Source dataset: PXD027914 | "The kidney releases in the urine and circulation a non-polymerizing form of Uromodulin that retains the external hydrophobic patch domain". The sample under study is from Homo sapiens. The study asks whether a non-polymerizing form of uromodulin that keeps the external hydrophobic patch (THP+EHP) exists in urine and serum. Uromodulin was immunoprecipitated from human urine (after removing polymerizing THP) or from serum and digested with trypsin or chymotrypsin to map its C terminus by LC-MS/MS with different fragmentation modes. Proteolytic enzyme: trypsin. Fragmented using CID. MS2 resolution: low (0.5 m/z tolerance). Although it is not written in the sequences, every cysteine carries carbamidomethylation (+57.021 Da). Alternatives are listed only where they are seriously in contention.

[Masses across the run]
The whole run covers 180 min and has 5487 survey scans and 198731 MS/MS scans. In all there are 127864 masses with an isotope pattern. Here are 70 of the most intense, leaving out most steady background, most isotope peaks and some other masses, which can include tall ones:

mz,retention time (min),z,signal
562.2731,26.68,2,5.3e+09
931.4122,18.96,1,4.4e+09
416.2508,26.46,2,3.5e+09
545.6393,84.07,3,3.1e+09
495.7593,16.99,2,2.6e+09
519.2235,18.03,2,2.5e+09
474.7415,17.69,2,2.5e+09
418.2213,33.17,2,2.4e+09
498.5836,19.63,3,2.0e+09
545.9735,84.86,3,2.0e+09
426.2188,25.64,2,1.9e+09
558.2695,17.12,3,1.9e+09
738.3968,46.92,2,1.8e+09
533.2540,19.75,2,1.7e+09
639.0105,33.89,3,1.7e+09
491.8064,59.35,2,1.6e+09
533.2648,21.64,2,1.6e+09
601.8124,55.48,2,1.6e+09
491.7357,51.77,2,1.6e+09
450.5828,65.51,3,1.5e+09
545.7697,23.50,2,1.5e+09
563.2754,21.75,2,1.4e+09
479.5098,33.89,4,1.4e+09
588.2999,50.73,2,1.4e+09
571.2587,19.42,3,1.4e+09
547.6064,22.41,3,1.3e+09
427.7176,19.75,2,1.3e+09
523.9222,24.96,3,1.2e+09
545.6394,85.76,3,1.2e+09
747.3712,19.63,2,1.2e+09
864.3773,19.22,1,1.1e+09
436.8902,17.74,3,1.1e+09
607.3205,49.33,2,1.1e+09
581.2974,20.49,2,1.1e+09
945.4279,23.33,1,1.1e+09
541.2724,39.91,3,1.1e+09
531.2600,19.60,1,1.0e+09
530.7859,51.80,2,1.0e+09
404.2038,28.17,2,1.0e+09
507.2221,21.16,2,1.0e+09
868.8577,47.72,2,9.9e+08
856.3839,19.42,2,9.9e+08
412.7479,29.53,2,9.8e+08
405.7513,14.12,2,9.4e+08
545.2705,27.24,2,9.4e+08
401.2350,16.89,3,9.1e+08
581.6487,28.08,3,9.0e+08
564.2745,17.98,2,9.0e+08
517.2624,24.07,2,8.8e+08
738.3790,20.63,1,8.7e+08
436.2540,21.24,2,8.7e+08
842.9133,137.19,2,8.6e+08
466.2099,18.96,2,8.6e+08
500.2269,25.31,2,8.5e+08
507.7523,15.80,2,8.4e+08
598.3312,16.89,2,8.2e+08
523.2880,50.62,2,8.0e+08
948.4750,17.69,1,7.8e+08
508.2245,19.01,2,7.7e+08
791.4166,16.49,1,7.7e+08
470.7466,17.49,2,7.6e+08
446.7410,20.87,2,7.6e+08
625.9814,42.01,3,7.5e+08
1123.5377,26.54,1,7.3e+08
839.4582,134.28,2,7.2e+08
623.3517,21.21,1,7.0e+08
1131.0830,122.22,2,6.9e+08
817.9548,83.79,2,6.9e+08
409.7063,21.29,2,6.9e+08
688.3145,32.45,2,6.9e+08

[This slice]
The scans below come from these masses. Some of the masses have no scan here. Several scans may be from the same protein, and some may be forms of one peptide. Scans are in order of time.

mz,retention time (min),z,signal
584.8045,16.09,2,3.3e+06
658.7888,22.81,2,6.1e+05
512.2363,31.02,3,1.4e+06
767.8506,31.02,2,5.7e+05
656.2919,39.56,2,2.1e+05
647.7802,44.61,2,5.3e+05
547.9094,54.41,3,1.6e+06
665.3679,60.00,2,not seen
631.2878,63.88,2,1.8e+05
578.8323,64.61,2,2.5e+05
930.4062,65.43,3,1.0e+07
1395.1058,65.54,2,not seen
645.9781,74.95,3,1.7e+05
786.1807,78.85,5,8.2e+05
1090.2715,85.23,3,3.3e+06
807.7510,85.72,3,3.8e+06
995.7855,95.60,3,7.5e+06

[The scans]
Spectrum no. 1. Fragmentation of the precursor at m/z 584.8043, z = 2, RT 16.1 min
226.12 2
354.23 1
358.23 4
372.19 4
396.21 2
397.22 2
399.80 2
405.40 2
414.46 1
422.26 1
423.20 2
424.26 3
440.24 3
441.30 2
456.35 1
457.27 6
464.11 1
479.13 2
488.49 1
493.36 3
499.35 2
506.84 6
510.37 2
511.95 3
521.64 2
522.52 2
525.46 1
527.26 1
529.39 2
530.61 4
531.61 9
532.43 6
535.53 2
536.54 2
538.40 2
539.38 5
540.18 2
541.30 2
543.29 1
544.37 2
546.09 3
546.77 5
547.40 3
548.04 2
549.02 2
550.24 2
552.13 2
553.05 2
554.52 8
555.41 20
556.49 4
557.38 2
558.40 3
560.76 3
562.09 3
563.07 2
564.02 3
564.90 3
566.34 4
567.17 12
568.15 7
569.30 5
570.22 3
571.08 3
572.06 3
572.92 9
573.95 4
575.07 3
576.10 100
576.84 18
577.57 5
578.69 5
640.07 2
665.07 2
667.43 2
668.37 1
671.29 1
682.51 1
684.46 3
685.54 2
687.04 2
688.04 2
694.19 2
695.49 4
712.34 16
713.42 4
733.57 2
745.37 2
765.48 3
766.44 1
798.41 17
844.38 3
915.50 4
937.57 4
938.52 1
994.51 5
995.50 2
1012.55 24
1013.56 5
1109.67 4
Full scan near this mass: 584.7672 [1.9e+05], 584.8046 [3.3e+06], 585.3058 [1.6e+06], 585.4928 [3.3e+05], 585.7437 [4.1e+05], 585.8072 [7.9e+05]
Fragment matches: 457.27 = y4, 745.37 = y6 +CQ, 844.38 = y7 +V, 915.50 = y8 +A, 1012.55 = y9 +P, 424.26 = b4, 712.34 = b6 +CQ, 937.57 = b8 +PQ, 994.51 = b9 +G, 440.24 = y4-NH3, 566.34 = b5-H2O, 567.17 = b5-NH3 or y5-H2O, 576.10 = p-H2O^2+, 713.42 = b6 isotope, 938.52 = b8 isotope, 1013.56 = y9 isotope
Peptide: RPAVCQPQGR (0.99)

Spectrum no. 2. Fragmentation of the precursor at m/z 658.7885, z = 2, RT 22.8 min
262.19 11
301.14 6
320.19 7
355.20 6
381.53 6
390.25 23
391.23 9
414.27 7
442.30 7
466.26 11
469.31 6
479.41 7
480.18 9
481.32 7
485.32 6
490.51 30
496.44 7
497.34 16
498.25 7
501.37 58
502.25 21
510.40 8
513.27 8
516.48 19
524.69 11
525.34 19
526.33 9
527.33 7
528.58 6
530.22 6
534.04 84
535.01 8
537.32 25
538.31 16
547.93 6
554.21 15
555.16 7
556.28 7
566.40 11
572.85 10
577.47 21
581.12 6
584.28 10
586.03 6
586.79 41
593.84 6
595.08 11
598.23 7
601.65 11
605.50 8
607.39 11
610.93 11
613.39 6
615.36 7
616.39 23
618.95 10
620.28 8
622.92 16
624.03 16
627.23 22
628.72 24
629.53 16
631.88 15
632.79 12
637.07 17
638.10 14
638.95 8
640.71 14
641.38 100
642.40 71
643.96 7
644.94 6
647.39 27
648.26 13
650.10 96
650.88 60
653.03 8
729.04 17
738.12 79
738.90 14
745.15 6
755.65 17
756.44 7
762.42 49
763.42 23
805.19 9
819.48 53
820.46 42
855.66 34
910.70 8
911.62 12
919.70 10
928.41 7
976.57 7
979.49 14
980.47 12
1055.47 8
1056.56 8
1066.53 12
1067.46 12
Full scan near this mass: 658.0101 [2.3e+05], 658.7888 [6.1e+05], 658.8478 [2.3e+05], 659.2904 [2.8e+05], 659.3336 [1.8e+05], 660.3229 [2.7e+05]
Fragment matches: 262.19 = y2 +SR, 390.25 = y3 +Q, 537.32 = y4 +F, 762.42 = y6 +PQ, 819.48 = y7 +G, 979.49 = y8 +C, 490.51 = y8^2+, 1066.53 = y9 +S, 534.04 = y9^2+, 577.47 = y10^2+ +S, 1055.47 = b9, 647.39 = y5-H2O, 320.19 = b3-H2O, 480.18 = b4-H2O, 650.10 = p-H2O^2+, 391.23 = y3 isotope, 648.26 = y5-H2O isotope, 763.42 = y6 isotope
Peptide: YSSCGPQFQSR (0.99)

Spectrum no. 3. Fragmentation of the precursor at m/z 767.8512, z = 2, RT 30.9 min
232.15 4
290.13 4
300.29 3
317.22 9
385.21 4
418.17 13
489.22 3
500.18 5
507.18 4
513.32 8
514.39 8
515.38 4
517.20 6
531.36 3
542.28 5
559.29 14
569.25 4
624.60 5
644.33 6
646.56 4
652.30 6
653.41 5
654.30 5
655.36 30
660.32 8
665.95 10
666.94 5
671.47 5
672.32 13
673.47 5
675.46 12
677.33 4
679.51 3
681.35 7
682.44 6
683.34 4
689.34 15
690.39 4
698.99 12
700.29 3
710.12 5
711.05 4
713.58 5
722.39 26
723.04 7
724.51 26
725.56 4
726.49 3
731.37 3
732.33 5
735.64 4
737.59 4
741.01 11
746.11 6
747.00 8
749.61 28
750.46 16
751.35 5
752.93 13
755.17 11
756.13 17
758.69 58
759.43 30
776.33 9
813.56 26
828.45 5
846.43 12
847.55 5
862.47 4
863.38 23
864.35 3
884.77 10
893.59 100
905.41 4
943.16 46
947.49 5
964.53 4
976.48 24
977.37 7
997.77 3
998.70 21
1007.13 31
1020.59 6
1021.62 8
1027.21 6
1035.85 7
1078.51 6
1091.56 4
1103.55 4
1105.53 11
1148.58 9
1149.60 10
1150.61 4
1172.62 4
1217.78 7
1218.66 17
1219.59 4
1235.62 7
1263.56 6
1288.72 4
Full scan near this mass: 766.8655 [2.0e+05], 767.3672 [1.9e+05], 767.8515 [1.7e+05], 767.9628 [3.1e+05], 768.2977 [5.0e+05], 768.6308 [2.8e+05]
Fragment matches: 689.34 = y5, 776.33 = y6 +S, 863.38 = y7 +S, 976.48 = y8 +I, 1105.53 = y9 +E, 1218.66 = y10 +I, 317.22 = b2 +CR, 559.29 = b4 +IE, 759.43 = b6 +IS, 846.43 = b7 +S, 1103.55 = b9 +PC, 1263.56 = b10 +C, 300.29 = b2-NH3, 542.28 = b4-NH3, 655.36 = b5-NH3, 828.45 = b7-H2O, 531.36 = a4, 644.33 = a5, 672.32 = b5 or y5-NH3, 758.69 = p-H2O^2+, 690.39 = y5 isotope, 847.55 = b7 isotope, 864.35 = y7 isotope, 977.37 = y8 isotope, 1219.59 = y10 isotope
Peptide: CRIEISSPCCPR (0.99)

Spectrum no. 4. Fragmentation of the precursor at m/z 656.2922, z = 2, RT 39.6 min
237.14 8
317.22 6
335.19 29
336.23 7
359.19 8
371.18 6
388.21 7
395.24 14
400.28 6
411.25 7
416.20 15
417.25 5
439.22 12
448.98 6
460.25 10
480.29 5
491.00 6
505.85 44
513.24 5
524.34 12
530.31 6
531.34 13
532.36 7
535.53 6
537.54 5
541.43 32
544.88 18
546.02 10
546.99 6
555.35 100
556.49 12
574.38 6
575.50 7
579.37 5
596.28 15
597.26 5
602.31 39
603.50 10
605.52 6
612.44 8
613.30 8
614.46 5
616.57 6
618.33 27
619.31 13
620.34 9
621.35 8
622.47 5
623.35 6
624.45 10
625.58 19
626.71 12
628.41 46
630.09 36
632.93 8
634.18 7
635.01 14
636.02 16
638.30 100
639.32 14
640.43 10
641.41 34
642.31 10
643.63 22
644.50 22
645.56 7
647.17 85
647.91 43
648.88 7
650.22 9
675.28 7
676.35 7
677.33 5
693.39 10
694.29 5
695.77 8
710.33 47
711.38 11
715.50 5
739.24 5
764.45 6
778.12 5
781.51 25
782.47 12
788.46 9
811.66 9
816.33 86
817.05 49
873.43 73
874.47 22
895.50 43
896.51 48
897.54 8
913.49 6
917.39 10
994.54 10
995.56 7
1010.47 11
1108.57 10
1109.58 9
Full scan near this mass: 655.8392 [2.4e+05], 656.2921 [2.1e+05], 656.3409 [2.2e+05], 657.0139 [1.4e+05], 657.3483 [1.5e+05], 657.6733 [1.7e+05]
Fragment matches: 395.24 = y3 +YGR, 524.34 = y4 +E, 710.33 = y5 +W, 873.43 = y6 +Y, 1010.47 = y7 +H, 505.85 = y7^2+, 555.35 = y8^2+ +V, 439.22 = b4, 602.31 = b5 +Y, 788.46 = b6 +W, 917.39 = b7 +E, 693.39 = y5-NH3, 411.25 = a4, 647.17 = p-H2O^2+, 603.50 = b5 isotope, 694.29 = y5-NH3 isotope, 711.38 = y5 isotope, 874.47 = y6 isotope
Peptide: SDVHYWEYGR (0.99)

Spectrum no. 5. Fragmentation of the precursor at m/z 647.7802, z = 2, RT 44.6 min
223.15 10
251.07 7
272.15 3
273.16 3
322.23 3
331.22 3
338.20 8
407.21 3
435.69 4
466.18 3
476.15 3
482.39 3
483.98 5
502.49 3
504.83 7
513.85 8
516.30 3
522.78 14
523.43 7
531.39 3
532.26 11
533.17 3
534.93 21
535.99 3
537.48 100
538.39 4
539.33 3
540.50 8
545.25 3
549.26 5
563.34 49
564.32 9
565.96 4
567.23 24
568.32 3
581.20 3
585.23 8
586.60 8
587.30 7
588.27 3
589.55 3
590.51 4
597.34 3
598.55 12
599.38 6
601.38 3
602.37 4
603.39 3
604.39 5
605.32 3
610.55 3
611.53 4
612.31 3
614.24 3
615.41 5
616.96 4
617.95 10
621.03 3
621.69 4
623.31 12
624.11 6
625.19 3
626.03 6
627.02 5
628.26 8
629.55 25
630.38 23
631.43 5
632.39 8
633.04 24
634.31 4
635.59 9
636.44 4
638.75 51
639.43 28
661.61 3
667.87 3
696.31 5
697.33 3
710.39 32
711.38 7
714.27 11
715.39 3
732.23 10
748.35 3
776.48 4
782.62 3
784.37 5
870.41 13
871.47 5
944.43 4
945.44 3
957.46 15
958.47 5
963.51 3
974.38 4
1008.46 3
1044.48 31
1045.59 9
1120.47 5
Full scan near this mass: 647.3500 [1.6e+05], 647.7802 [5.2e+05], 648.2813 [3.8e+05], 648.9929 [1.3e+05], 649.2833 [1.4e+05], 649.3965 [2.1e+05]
Fragment matches: 466.18 = y3 +QYR, 563.34 = y4 +P, 710.39 = y5 +F, 870.41 = y6 +C, 957.46 = y7 +S, 1044.48 = y8 +S, 522.78 = y8^2+, 251.07 = b2 +SY, 585.23 = b5 +SSC, 732.23 = b6 +F, 1120.47 = b9 +PQY, 513.85 = y8-H2O^2+, 407.21 = b4-H2O, 567.23 = b5-H2O, 714.27 = b6-H2O, 223.15 = a2, 638.75 = p-H2O^2+, 564.32 = y4 isotope, 568.32 = b5-H2O isotope, 711.38 = y5 isotope, 715.39 = b6-H2O isotope, 871.47 = y6 isotope, 958.47 = y7 isotope, 1045.59 = y8 isotope
Peptide: SYSSCFPQYR (0.99)

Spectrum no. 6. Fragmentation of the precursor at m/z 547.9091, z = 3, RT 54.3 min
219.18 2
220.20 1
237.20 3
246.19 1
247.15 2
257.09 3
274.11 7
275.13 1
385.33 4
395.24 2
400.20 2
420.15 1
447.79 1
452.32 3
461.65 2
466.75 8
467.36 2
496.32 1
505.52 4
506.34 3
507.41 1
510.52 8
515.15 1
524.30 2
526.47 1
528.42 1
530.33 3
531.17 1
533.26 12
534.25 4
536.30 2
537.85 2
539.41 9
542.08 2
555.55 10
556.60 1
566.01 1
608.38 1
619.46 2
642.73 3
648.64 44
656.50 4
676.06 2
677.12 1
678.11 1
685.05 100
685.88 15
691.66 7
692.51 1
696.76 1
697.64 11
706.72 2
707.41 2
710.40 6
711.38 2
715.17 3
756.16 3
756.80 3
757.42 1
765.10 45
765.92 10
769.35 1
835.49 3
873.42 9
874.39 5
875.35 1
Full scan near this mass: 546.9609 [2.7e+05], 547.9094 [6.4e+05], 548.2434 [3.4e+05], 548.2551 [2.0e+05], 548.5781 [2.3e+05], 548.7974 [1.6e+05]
Against scan 4, this peptide measures about 330.14 Da heavier. Recurring here: that scan's y3, y4, y5, y6 and y8^2+.
Fragment matches: 395.24 = y3 +YGR, 524.30 = y4 +E, 710.40 = y5 +W, 873.42 = y6 +Y, 555.55 = y8^2+ +VH, 656.50 = y10^2+ +SD, 685.05 = y11^2+ +G, 765.10 = y12^2+ +C, 510.52 = y12^3+, 274.11 = b2 +IC, 533.26 = b5 +GSD, 385.33 = b7^2+ +VH, 466.75 = b8^2+ +Y, 534.25 = b5 isotope, 711.38 = y5 isotope, 874.39 = y6 isotope
Peptide: ICGSDVHYWEYGR (0.99)

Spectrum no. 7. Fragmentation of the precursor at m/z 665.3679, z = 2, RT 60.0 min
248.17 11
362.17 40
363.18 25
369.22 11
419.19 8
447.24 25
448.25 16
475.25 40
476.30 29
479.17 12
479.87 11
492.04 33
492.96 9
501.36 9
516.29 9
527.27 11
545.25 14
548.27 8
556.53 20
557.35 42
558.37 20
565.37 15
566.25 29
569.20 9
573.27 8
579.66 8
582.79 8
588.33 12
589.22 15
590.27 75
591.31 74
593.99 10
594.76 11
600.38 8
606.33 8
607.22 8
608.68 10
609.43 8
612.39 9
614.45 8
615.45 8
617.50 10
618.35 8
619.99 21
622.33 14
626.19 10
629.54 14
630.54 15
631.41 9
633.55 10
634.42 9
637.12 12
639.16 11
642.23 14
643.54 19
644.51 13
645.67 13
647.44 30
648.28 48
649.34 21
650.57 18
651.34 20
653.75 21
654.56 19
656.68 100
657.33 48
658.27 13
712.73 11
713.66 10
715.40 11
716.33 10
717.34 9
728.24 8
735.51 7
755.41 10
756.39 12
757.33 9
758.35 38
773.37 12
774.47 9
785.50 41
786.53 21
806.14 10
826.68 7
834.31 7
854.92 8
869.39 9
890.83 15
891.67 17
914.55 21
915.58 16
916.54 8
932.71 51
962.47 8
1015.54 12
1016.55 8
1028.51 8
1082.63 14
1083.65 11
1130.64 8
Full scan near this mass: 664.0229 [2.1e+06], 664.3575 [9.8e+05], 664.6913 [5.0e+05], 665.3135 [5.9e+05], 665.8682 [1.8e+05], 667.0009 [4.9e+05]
Fragment matches: 248.17 = y2 +TK, 557.35 = y5 +PLV, 785.50 = y7 +DL, 914.55 = y8 +E, 1015.54 = y9 +T, 545.25 = b5, 773.37 = b7 +DL, 1082.63 = b10 +PLV, 527.27 = b5-H2O, 642.23 = b6-H2O, 755.41 = b7-H2O, 756.39 = b7-NH3, 656.68 = p-H2O^2+, 657.33 = p-NH3^2+, 558.37 = y5 isotope, 786.53 = y7 isotope, 1016.55 = y9 isotope, 1083.65 = b10 isotope
Peptide: LSNTEDLPLVTK (0.99)

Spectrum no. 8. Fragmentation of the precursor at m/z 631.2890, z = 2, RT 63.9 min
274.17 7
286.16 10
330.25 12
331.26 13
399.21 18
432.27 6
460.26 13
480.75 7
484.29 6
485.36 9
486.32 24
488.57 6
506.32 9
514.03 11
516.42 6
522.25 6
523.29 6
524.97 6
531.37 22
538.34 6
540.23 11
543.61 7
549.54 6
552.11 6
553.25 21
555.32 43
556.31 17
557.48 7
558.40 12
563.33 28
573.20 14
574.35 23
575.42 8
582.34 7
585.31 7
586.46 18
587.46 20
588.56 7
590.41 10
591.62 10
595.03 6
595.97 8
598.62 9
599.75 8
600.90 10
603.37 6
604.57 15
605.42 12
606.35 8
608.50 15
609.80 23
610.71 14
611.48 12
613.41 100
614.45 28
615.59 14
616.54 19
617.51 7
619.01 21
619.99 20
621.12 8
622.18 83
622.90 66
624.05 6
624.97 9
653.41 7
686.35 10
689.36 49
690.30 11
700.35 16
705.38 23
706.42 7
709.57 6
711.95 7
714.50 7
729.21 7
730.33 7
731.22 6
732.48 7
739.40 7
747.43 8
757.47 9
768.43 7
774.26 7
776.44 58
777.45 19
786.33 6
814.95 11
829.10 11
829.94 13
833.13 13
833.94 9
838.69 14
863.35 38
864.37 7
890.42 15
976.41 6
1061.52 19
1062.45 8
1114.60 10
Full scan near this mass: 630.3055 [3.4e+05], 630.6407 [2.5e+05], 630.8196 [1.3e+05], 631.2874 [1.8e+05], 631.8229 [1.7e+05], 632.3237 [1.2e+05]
Against scan 3, the neutral mass is about 273.12 Da lighter. Recurring here: that scan's y5, y6, y7 and y8. Moved by the same mass: scan 3's b4 to 286.16 (b2 here), b6 to 486.32 (b4 here), b7 to 573.20 (b5 here).
Fragment matches: 432.27 = y3 +CPR, 689.36 = y5 +PC, 776.44 = y6 +S, 863.35 = y7 +S, 976.41 = y8 +I, 286.16 = b2 +[Carbamyl]-IE, 399.21 = b3 +I, 486.32 = b4 +S, 573.20 = b5 +S, 574.35 = y4-H2O, 555.32 = b5-H2O, 622.18 = p-H2O^2+, 556.31 = b5-H2O isotope, 575.42 = y4-H2O isotope, 690.30 = y5 isotope, 777.45 = y6 isotope, 864.37 = y7 isotope
Peptide: [Carbamyl]-IEISSPCCPR (0.90)

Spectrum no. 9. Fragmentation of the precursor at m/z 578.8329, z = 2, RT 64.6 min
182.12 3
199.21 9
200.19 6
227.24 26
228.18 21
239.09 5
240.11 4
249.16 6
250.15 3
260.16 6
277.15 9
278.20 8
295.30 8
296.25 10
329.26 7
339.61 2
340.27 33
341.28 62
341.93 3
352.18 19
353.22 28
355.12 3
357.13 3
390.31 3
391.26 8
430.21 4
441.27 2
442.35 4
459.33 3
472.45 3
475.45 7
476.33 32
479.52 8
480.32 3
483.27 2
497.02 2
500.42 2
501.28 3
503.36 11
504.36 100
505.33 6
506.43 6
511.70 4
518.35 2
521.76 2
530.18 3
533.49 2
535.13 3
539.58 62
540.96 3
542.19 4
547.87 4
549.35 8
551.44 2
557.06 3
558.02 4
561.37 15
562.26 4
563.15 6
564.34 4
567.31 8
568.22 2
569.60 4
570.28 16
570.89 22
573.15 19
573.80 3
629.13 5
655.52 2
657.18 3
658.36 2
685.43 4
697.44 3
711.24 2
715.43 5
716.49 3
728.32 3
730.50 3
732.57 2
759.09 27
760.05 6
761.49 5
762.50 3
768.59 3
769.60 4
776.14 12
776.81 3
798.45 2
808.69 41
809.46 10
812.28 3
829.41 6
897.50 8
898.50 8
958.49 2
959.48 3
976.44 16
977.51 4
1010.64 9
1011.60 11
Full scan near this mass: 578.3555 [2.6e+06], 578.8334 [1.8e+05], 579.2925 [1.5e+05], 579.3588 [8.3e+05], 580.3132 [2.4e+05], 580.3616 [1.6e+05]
Fragment matches: 260.16 = y2 +LQ, 472.45 = y4 +LV, 715.43 = y7 +GAD, 329.26 = b3 +AKE, 442.35 = b4 +I, 685.43 = b7 +GAD, 798.45 = b8 +L, 897.50 = b9 +V, 1010.64 = b10 +L, 341.28 = y3-H2O, 697.44 = y7-H2O, 182.12 = b2-H2O
Peptide: AKEIGADLVLQ (0.85)

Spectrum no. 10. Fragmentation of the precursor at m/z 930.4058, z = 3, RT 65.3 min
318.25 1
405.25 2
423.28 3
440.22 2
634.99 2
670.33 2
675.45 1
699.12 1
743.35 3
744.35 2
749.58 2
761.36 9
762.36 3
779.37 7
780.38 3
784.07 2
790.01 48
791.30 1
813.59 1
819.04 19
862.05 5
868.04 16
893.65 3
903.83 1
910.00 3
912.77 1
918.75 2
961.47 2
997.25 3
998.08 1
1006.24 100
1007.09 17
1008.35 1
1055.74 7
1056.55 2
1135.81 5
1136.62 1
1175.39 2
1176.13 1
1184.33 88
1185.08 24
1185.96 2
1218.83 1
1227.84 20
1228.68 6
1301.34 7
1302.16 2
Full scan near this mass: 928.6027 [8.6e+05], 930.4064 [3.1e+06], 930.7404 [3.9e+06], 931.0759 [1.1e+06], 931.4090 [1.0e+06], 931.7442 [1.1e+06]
Fragment matches: 893.65 = y15^2+, 1006.24 = y17^2+ +PQ, 1055.74 = y18^2+ +V, 1135.81 = y19^2+ +C, 1184.33 = y20^2+ +P, 1227.84 = y21^2+ +S, 819.04 = y21^3+, 1301.34 = y22^2+ +F, 868.04 = y22^3+, 779.37 = b7, 405.25 = b4-H2O, 761.36 = b13^2+ or b7-H2O, 790.01 = b14^2+ or y20^3+, 780.38 = b7 isotope
Peptide: TSFSPCVPQCQTQGSYGSFTEQHR (0.99)

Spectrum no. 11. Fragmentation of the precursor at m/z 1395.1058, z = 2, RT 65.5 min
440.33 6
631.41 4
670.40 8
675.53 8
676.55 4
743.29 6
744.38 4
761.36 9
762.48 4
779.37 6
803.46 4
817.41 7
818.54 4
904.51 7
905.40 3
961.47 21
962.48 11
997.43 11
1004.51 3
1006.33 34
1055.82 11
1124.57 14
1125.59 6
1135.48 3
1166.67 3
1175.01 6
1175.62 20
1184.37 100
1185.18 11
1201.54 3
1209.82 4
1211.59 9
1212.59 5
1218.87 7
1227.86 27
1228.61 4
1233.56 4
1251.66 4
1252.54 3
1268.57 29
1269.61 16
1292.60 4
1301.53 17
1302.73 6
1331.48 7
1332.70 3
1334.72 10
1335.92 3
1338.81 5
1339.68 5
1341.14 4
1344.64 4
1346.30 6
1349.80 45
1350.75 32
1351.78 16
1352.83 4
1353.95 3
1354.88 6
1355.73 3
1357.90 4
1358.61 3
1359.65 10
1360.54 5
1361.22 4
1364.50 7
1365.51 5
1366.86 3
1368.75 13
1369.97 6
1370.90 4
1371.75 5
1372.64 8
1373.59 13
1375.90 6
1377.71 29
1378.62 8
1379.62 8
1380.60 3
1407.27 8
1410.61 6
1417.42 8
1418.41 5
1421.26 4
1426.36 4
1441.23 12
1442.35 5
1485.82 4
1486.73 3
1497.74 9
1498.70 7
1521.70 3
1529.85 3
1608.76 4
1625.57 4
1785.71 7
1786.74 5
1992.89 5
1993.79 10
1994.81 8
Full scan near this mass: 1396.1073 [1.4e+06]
Same neutral mass as scan 10, at another charge and at about the same time. Recurring here: that scan's b7, y17^2+, y18^2+, y19^2+, y20^2+, y21^2+ and y22^2+.
Fragment matches: 440.33 = y3 +QHR, 670.40 = y5 +TE, 817.41 = y6 +F, 904.51 = y7 +S, 961.47 = y8 +G, 1124.57 = y9 +Y, 1211.59 = y10 +S, 1268.57 = y11 +G, 1497.74 = y13 +TQ, 1785.71 = y15 +CQ, 1006.33 = y17^2+ +PQ, 1055.82 = y18^2+ +V, 1135.48 = y19^2+ +C, 1184.37 = y20^2+ +P, 1227.86 = y21^2+ +S, 1301.53 = y22^2+ +F, 1344.64 = y23^2+ +S, 779.37 = b7, 1004.51 = b9 +PQ, 1292.60 = b11 +CQ, 1521.70 = b13 +TQ, 1251.66 = y11-NH3, 1608.76 = y14-NH3, 1992.89 = y17-H2O, 1993.79 = y17-NH3, 761.36 = b7-H2O, 762.48 = b7-H2O isotope, 818.54 = y6 isotope, 905.40 = y7 isotope, 962.48 = y8 isotope, 1125.59 = y9 isotope, 1212.59 = y10 isotope, 1252.54 = y11-NH3 isotope, 1269.61 = y11 isotope, 1498.70 = y13 isotope, 1786.74 = y15 isotope, 1994.81 = y17-NH3 isotope
Peptide: TSFSPCVPQCQTQGSYGSFTEQHR (0.99)

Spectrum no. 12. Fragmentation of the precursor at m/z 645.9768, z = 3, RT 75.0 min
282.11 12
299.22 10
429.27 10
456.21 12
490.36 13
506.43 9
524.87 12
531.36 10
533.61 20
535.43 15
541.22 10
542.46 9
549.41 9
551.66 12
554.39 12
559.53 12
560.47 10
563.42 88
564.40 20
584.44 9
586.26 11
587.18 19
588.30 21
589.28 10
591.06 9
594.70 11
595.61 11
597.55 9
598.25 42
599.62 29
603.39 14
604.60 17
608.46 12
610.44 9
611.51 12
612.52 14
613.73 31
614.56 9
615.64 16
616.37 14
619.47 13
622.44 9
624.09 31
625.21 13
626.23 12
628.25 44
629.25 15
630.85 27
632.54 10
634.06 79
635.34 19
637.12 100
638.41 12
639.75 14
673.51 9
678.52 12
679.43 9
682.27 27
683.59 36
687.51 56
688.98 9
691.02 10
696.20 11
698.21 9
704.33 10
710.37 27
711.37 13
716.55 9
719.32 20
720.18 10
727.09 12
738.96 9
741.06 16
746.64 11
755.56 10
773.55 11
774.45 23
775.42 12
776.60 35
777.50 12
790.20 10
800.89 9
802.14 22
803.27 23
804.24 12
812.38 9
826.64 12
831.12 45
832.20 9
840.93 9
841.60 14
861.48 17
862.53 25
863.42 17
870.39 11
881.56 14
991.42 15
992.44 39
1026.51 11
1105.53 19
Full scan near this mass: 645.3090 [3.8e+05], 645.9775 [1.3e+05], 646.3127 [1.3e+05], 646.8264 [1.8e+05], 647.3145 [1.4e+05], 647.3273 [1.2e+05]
Against scan 5, this peptide measures about 641.36 Da heavier. The peaks in common include that scan's y4, y5 and y6.
Fragment matches: 563.42 = y4, 710.37 = y5 +F, 870.39 = y6 +C, 774.45 = y12^2+, 831.12 = y13^2+ +L, 490.36 = b8^2+, 613.73 = b10^2+ +SC, 687.51 = b11^2+ +F, 881.56 = b14^2+ +PQY, 564.40 = y4 isotope
Peptide: FQLRPSYSSCFPQYR (0.99)

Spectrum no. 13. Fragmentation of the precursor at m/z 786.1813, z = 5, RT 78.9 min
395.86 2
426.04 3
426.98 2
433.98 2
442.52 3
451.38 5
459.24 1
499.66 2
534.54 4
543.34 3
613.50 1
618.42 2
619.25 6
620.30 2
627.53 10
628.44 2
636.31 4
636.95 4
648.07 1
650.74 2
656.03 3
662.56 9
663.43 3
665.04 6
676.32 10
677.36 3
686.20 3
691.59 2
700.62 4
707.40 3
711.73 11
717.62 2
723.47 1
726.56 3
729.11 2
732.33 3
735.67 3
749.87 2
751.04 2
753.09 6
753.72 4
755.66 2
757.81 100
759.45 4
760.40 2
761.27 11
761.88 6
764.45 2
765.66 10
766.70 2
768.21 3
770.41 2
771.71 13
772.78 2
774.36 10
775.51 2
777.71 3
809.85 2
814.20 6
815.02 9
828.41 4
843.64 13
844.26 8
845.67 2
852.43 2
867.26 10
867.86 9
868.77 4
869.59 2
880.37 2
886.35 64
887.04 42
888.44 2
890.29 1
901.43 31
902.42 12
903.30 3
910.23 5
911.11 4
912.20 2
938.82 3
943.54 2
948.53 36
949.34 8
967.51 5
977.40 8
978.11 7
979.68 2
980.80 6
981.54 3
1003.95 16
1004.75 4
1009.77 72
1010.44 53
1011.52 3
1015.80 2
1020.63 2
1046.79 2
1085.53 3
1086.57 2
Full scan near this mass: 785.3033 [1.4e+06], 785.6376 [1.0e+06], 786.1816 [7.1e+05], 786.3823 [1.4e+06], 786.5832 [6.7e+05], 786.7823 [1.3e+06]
Fragment matches: 662.56 = y11^2+, 761.27 = y19^3+, 843.64 = y21^3+ +SC, 867.26 = y22^3+ +A, 886.35 = y23^3+ +G, 948.53 = y24^3+ +W, 977.40 = y25^3+ +S, 1009.77 = y26^3+ +P, 619.25 = b5, 901.43 = b8 +GPQ, 1085.53 = b10 +PS, 676.32 = y5 or b6, 620.30 = b5 isotope, 902.42 = b8 isotope, 1086.57 = b10 isotope
Peptide: RSQSCGPQPSWGASCPELRPHVEPRPLPSFCPPR (0.98)

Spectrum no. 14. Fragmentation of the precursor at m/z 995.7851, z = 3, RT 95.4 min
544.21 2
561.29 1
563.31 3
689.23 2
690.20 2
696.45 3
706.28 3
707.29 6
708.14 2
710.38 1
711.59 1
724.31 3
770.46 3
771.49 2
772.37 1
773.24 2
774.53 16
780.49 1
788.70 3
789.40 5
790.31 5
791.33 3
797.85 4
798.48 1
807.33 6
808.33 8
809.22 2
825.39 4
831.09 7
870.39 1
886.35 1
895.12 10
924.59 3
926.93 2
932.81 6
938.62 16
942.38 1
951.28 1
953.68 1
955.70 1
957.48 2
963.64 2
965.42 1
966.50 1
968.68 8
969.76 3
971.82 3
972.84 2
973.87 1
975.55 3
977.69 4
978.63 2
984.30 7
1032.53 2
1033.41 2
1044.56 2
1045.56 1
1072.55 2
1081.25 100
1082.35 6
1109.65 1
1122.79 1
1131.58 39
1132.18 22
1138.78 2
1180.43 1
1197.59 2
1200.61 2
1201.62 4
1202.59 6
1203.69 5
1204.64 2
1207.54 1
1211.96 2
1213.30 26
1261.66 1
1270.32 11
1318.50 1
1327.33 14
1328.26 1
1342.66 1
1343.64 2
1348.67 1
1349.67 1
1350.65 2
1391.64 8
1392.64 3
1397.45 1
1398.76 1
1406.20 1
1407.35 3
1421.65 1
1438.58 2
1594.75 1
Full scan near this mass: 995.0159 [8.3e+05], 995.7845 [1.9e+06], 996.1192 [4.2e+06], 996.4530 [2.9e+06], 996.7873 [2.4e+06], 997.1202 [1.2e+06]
Against scan 12, this peptide measures about 1049.42 Da heavier. Recurring here: scan 12's y4, y12^2+ and y13^2+.
Fragment matches: 563.31 = y4, 1044.56 = y8, 1391.64 = y11 +PSY, 774.53 = y12^2+ +R, 831.09 = y13^2+ +L, 895.12 = y14^2+ +Q, 968.68 = y15^2+ +F, 1081.25 = y17^2+ +PQ, 1131.58 = y18^2+ +T, 1213.30 = y19^2+ +Y, 1270.32 = y20^2+ +N, 1327.33 = y21^2+ +N, 1407.35 = y22^2+ +C, 938.62 = y22^3+, 724.31 = b6, 825.39 = b7 +T, 1438.58 = b12, 797.85 = b13^2+ +R, 706.28 = b6-H2O, 707.29 = b6-NH3, 807.33 = b7-H2O, 808.33 = b7-NH3, 708.14 = b6-NH3 isotope, 809.22 = b7-NH3 isotope, 1045.56 = y8 isotope, 1392.64 = y11 isotope
Peptide: ATCNNYTPQFQLRPSYSSCFPQYR (0.99)

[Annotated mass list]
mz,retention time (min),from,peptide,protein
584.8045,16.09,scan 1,RPAVCQPQGR,"KPRP (or a close relative), a contaminant"
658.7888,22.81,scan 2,YSSCGPQFQSR,"KPRP (or a close relative), a contaminant"
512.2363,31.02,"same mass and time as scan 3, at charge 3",CRIEISSPCCPR,"KPRP (or a close relative), a contaminant"
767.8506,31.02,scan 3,CRIEISSPCCPR,"KPRP (or a close relative), a contaminant"
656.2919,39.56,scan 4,SDVHYWEYGR,SORD
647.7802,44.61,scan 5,SYSSCFPQYR,"KPRP (or a close relative), a contaminant"
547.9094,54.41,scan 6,ICGSDVHYWEYGR,SORD
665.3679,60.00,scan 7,LSNTEDLPLVTK,SLURP2 (or a close relative)
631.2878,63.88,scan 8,[Carbamyl]-IEISSPCCPR,"KPRP (or a close relative), a contaminant"
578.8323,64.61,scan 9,AKEIGADLVLQ,SORD
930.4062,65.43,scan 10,TSFSPCVPQCQTQGSYGSFTEQHR,"KPRP (or a close relative), a contaminant"
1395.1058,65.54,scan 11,TSFSPCVPQCQTQGSYGSFTEQHR,"KPRP (or a close relative), a contaminant"
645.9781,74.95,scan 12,FQLRPSYSSCFPQYR,"KPRP (or a close relative), a contaminant"
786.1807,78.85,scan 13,RSQSCGPQPSWGASCPELRPHVEPRPLPSFCPPR,"KPRP (or a close relative), a contaminant"
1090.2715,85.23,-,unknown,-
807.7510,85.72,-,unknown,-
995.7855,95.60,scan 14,ATCNNYTPQFQLRPSYSSCFPQYR,"KPRP (or a close relative), a contaminant"

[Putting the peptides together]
- Scans 1, 2, 3, 5, 8, 10, 11, 12, 13 and 14: 9 peptides of Keratinocyte proline-rich protein (KPRP, Q5T749), a common contaminant. These scans cover residues 168-177, 188-222, 225-248, 325-336 and 353-386 of its 579 residues.
- Scans 4, 6 and 9: 3 peptides of Sorbitol dehydrogenase (SORD, Q00796). These scans cover residues 44-56 and 213-223 of its 357 residues.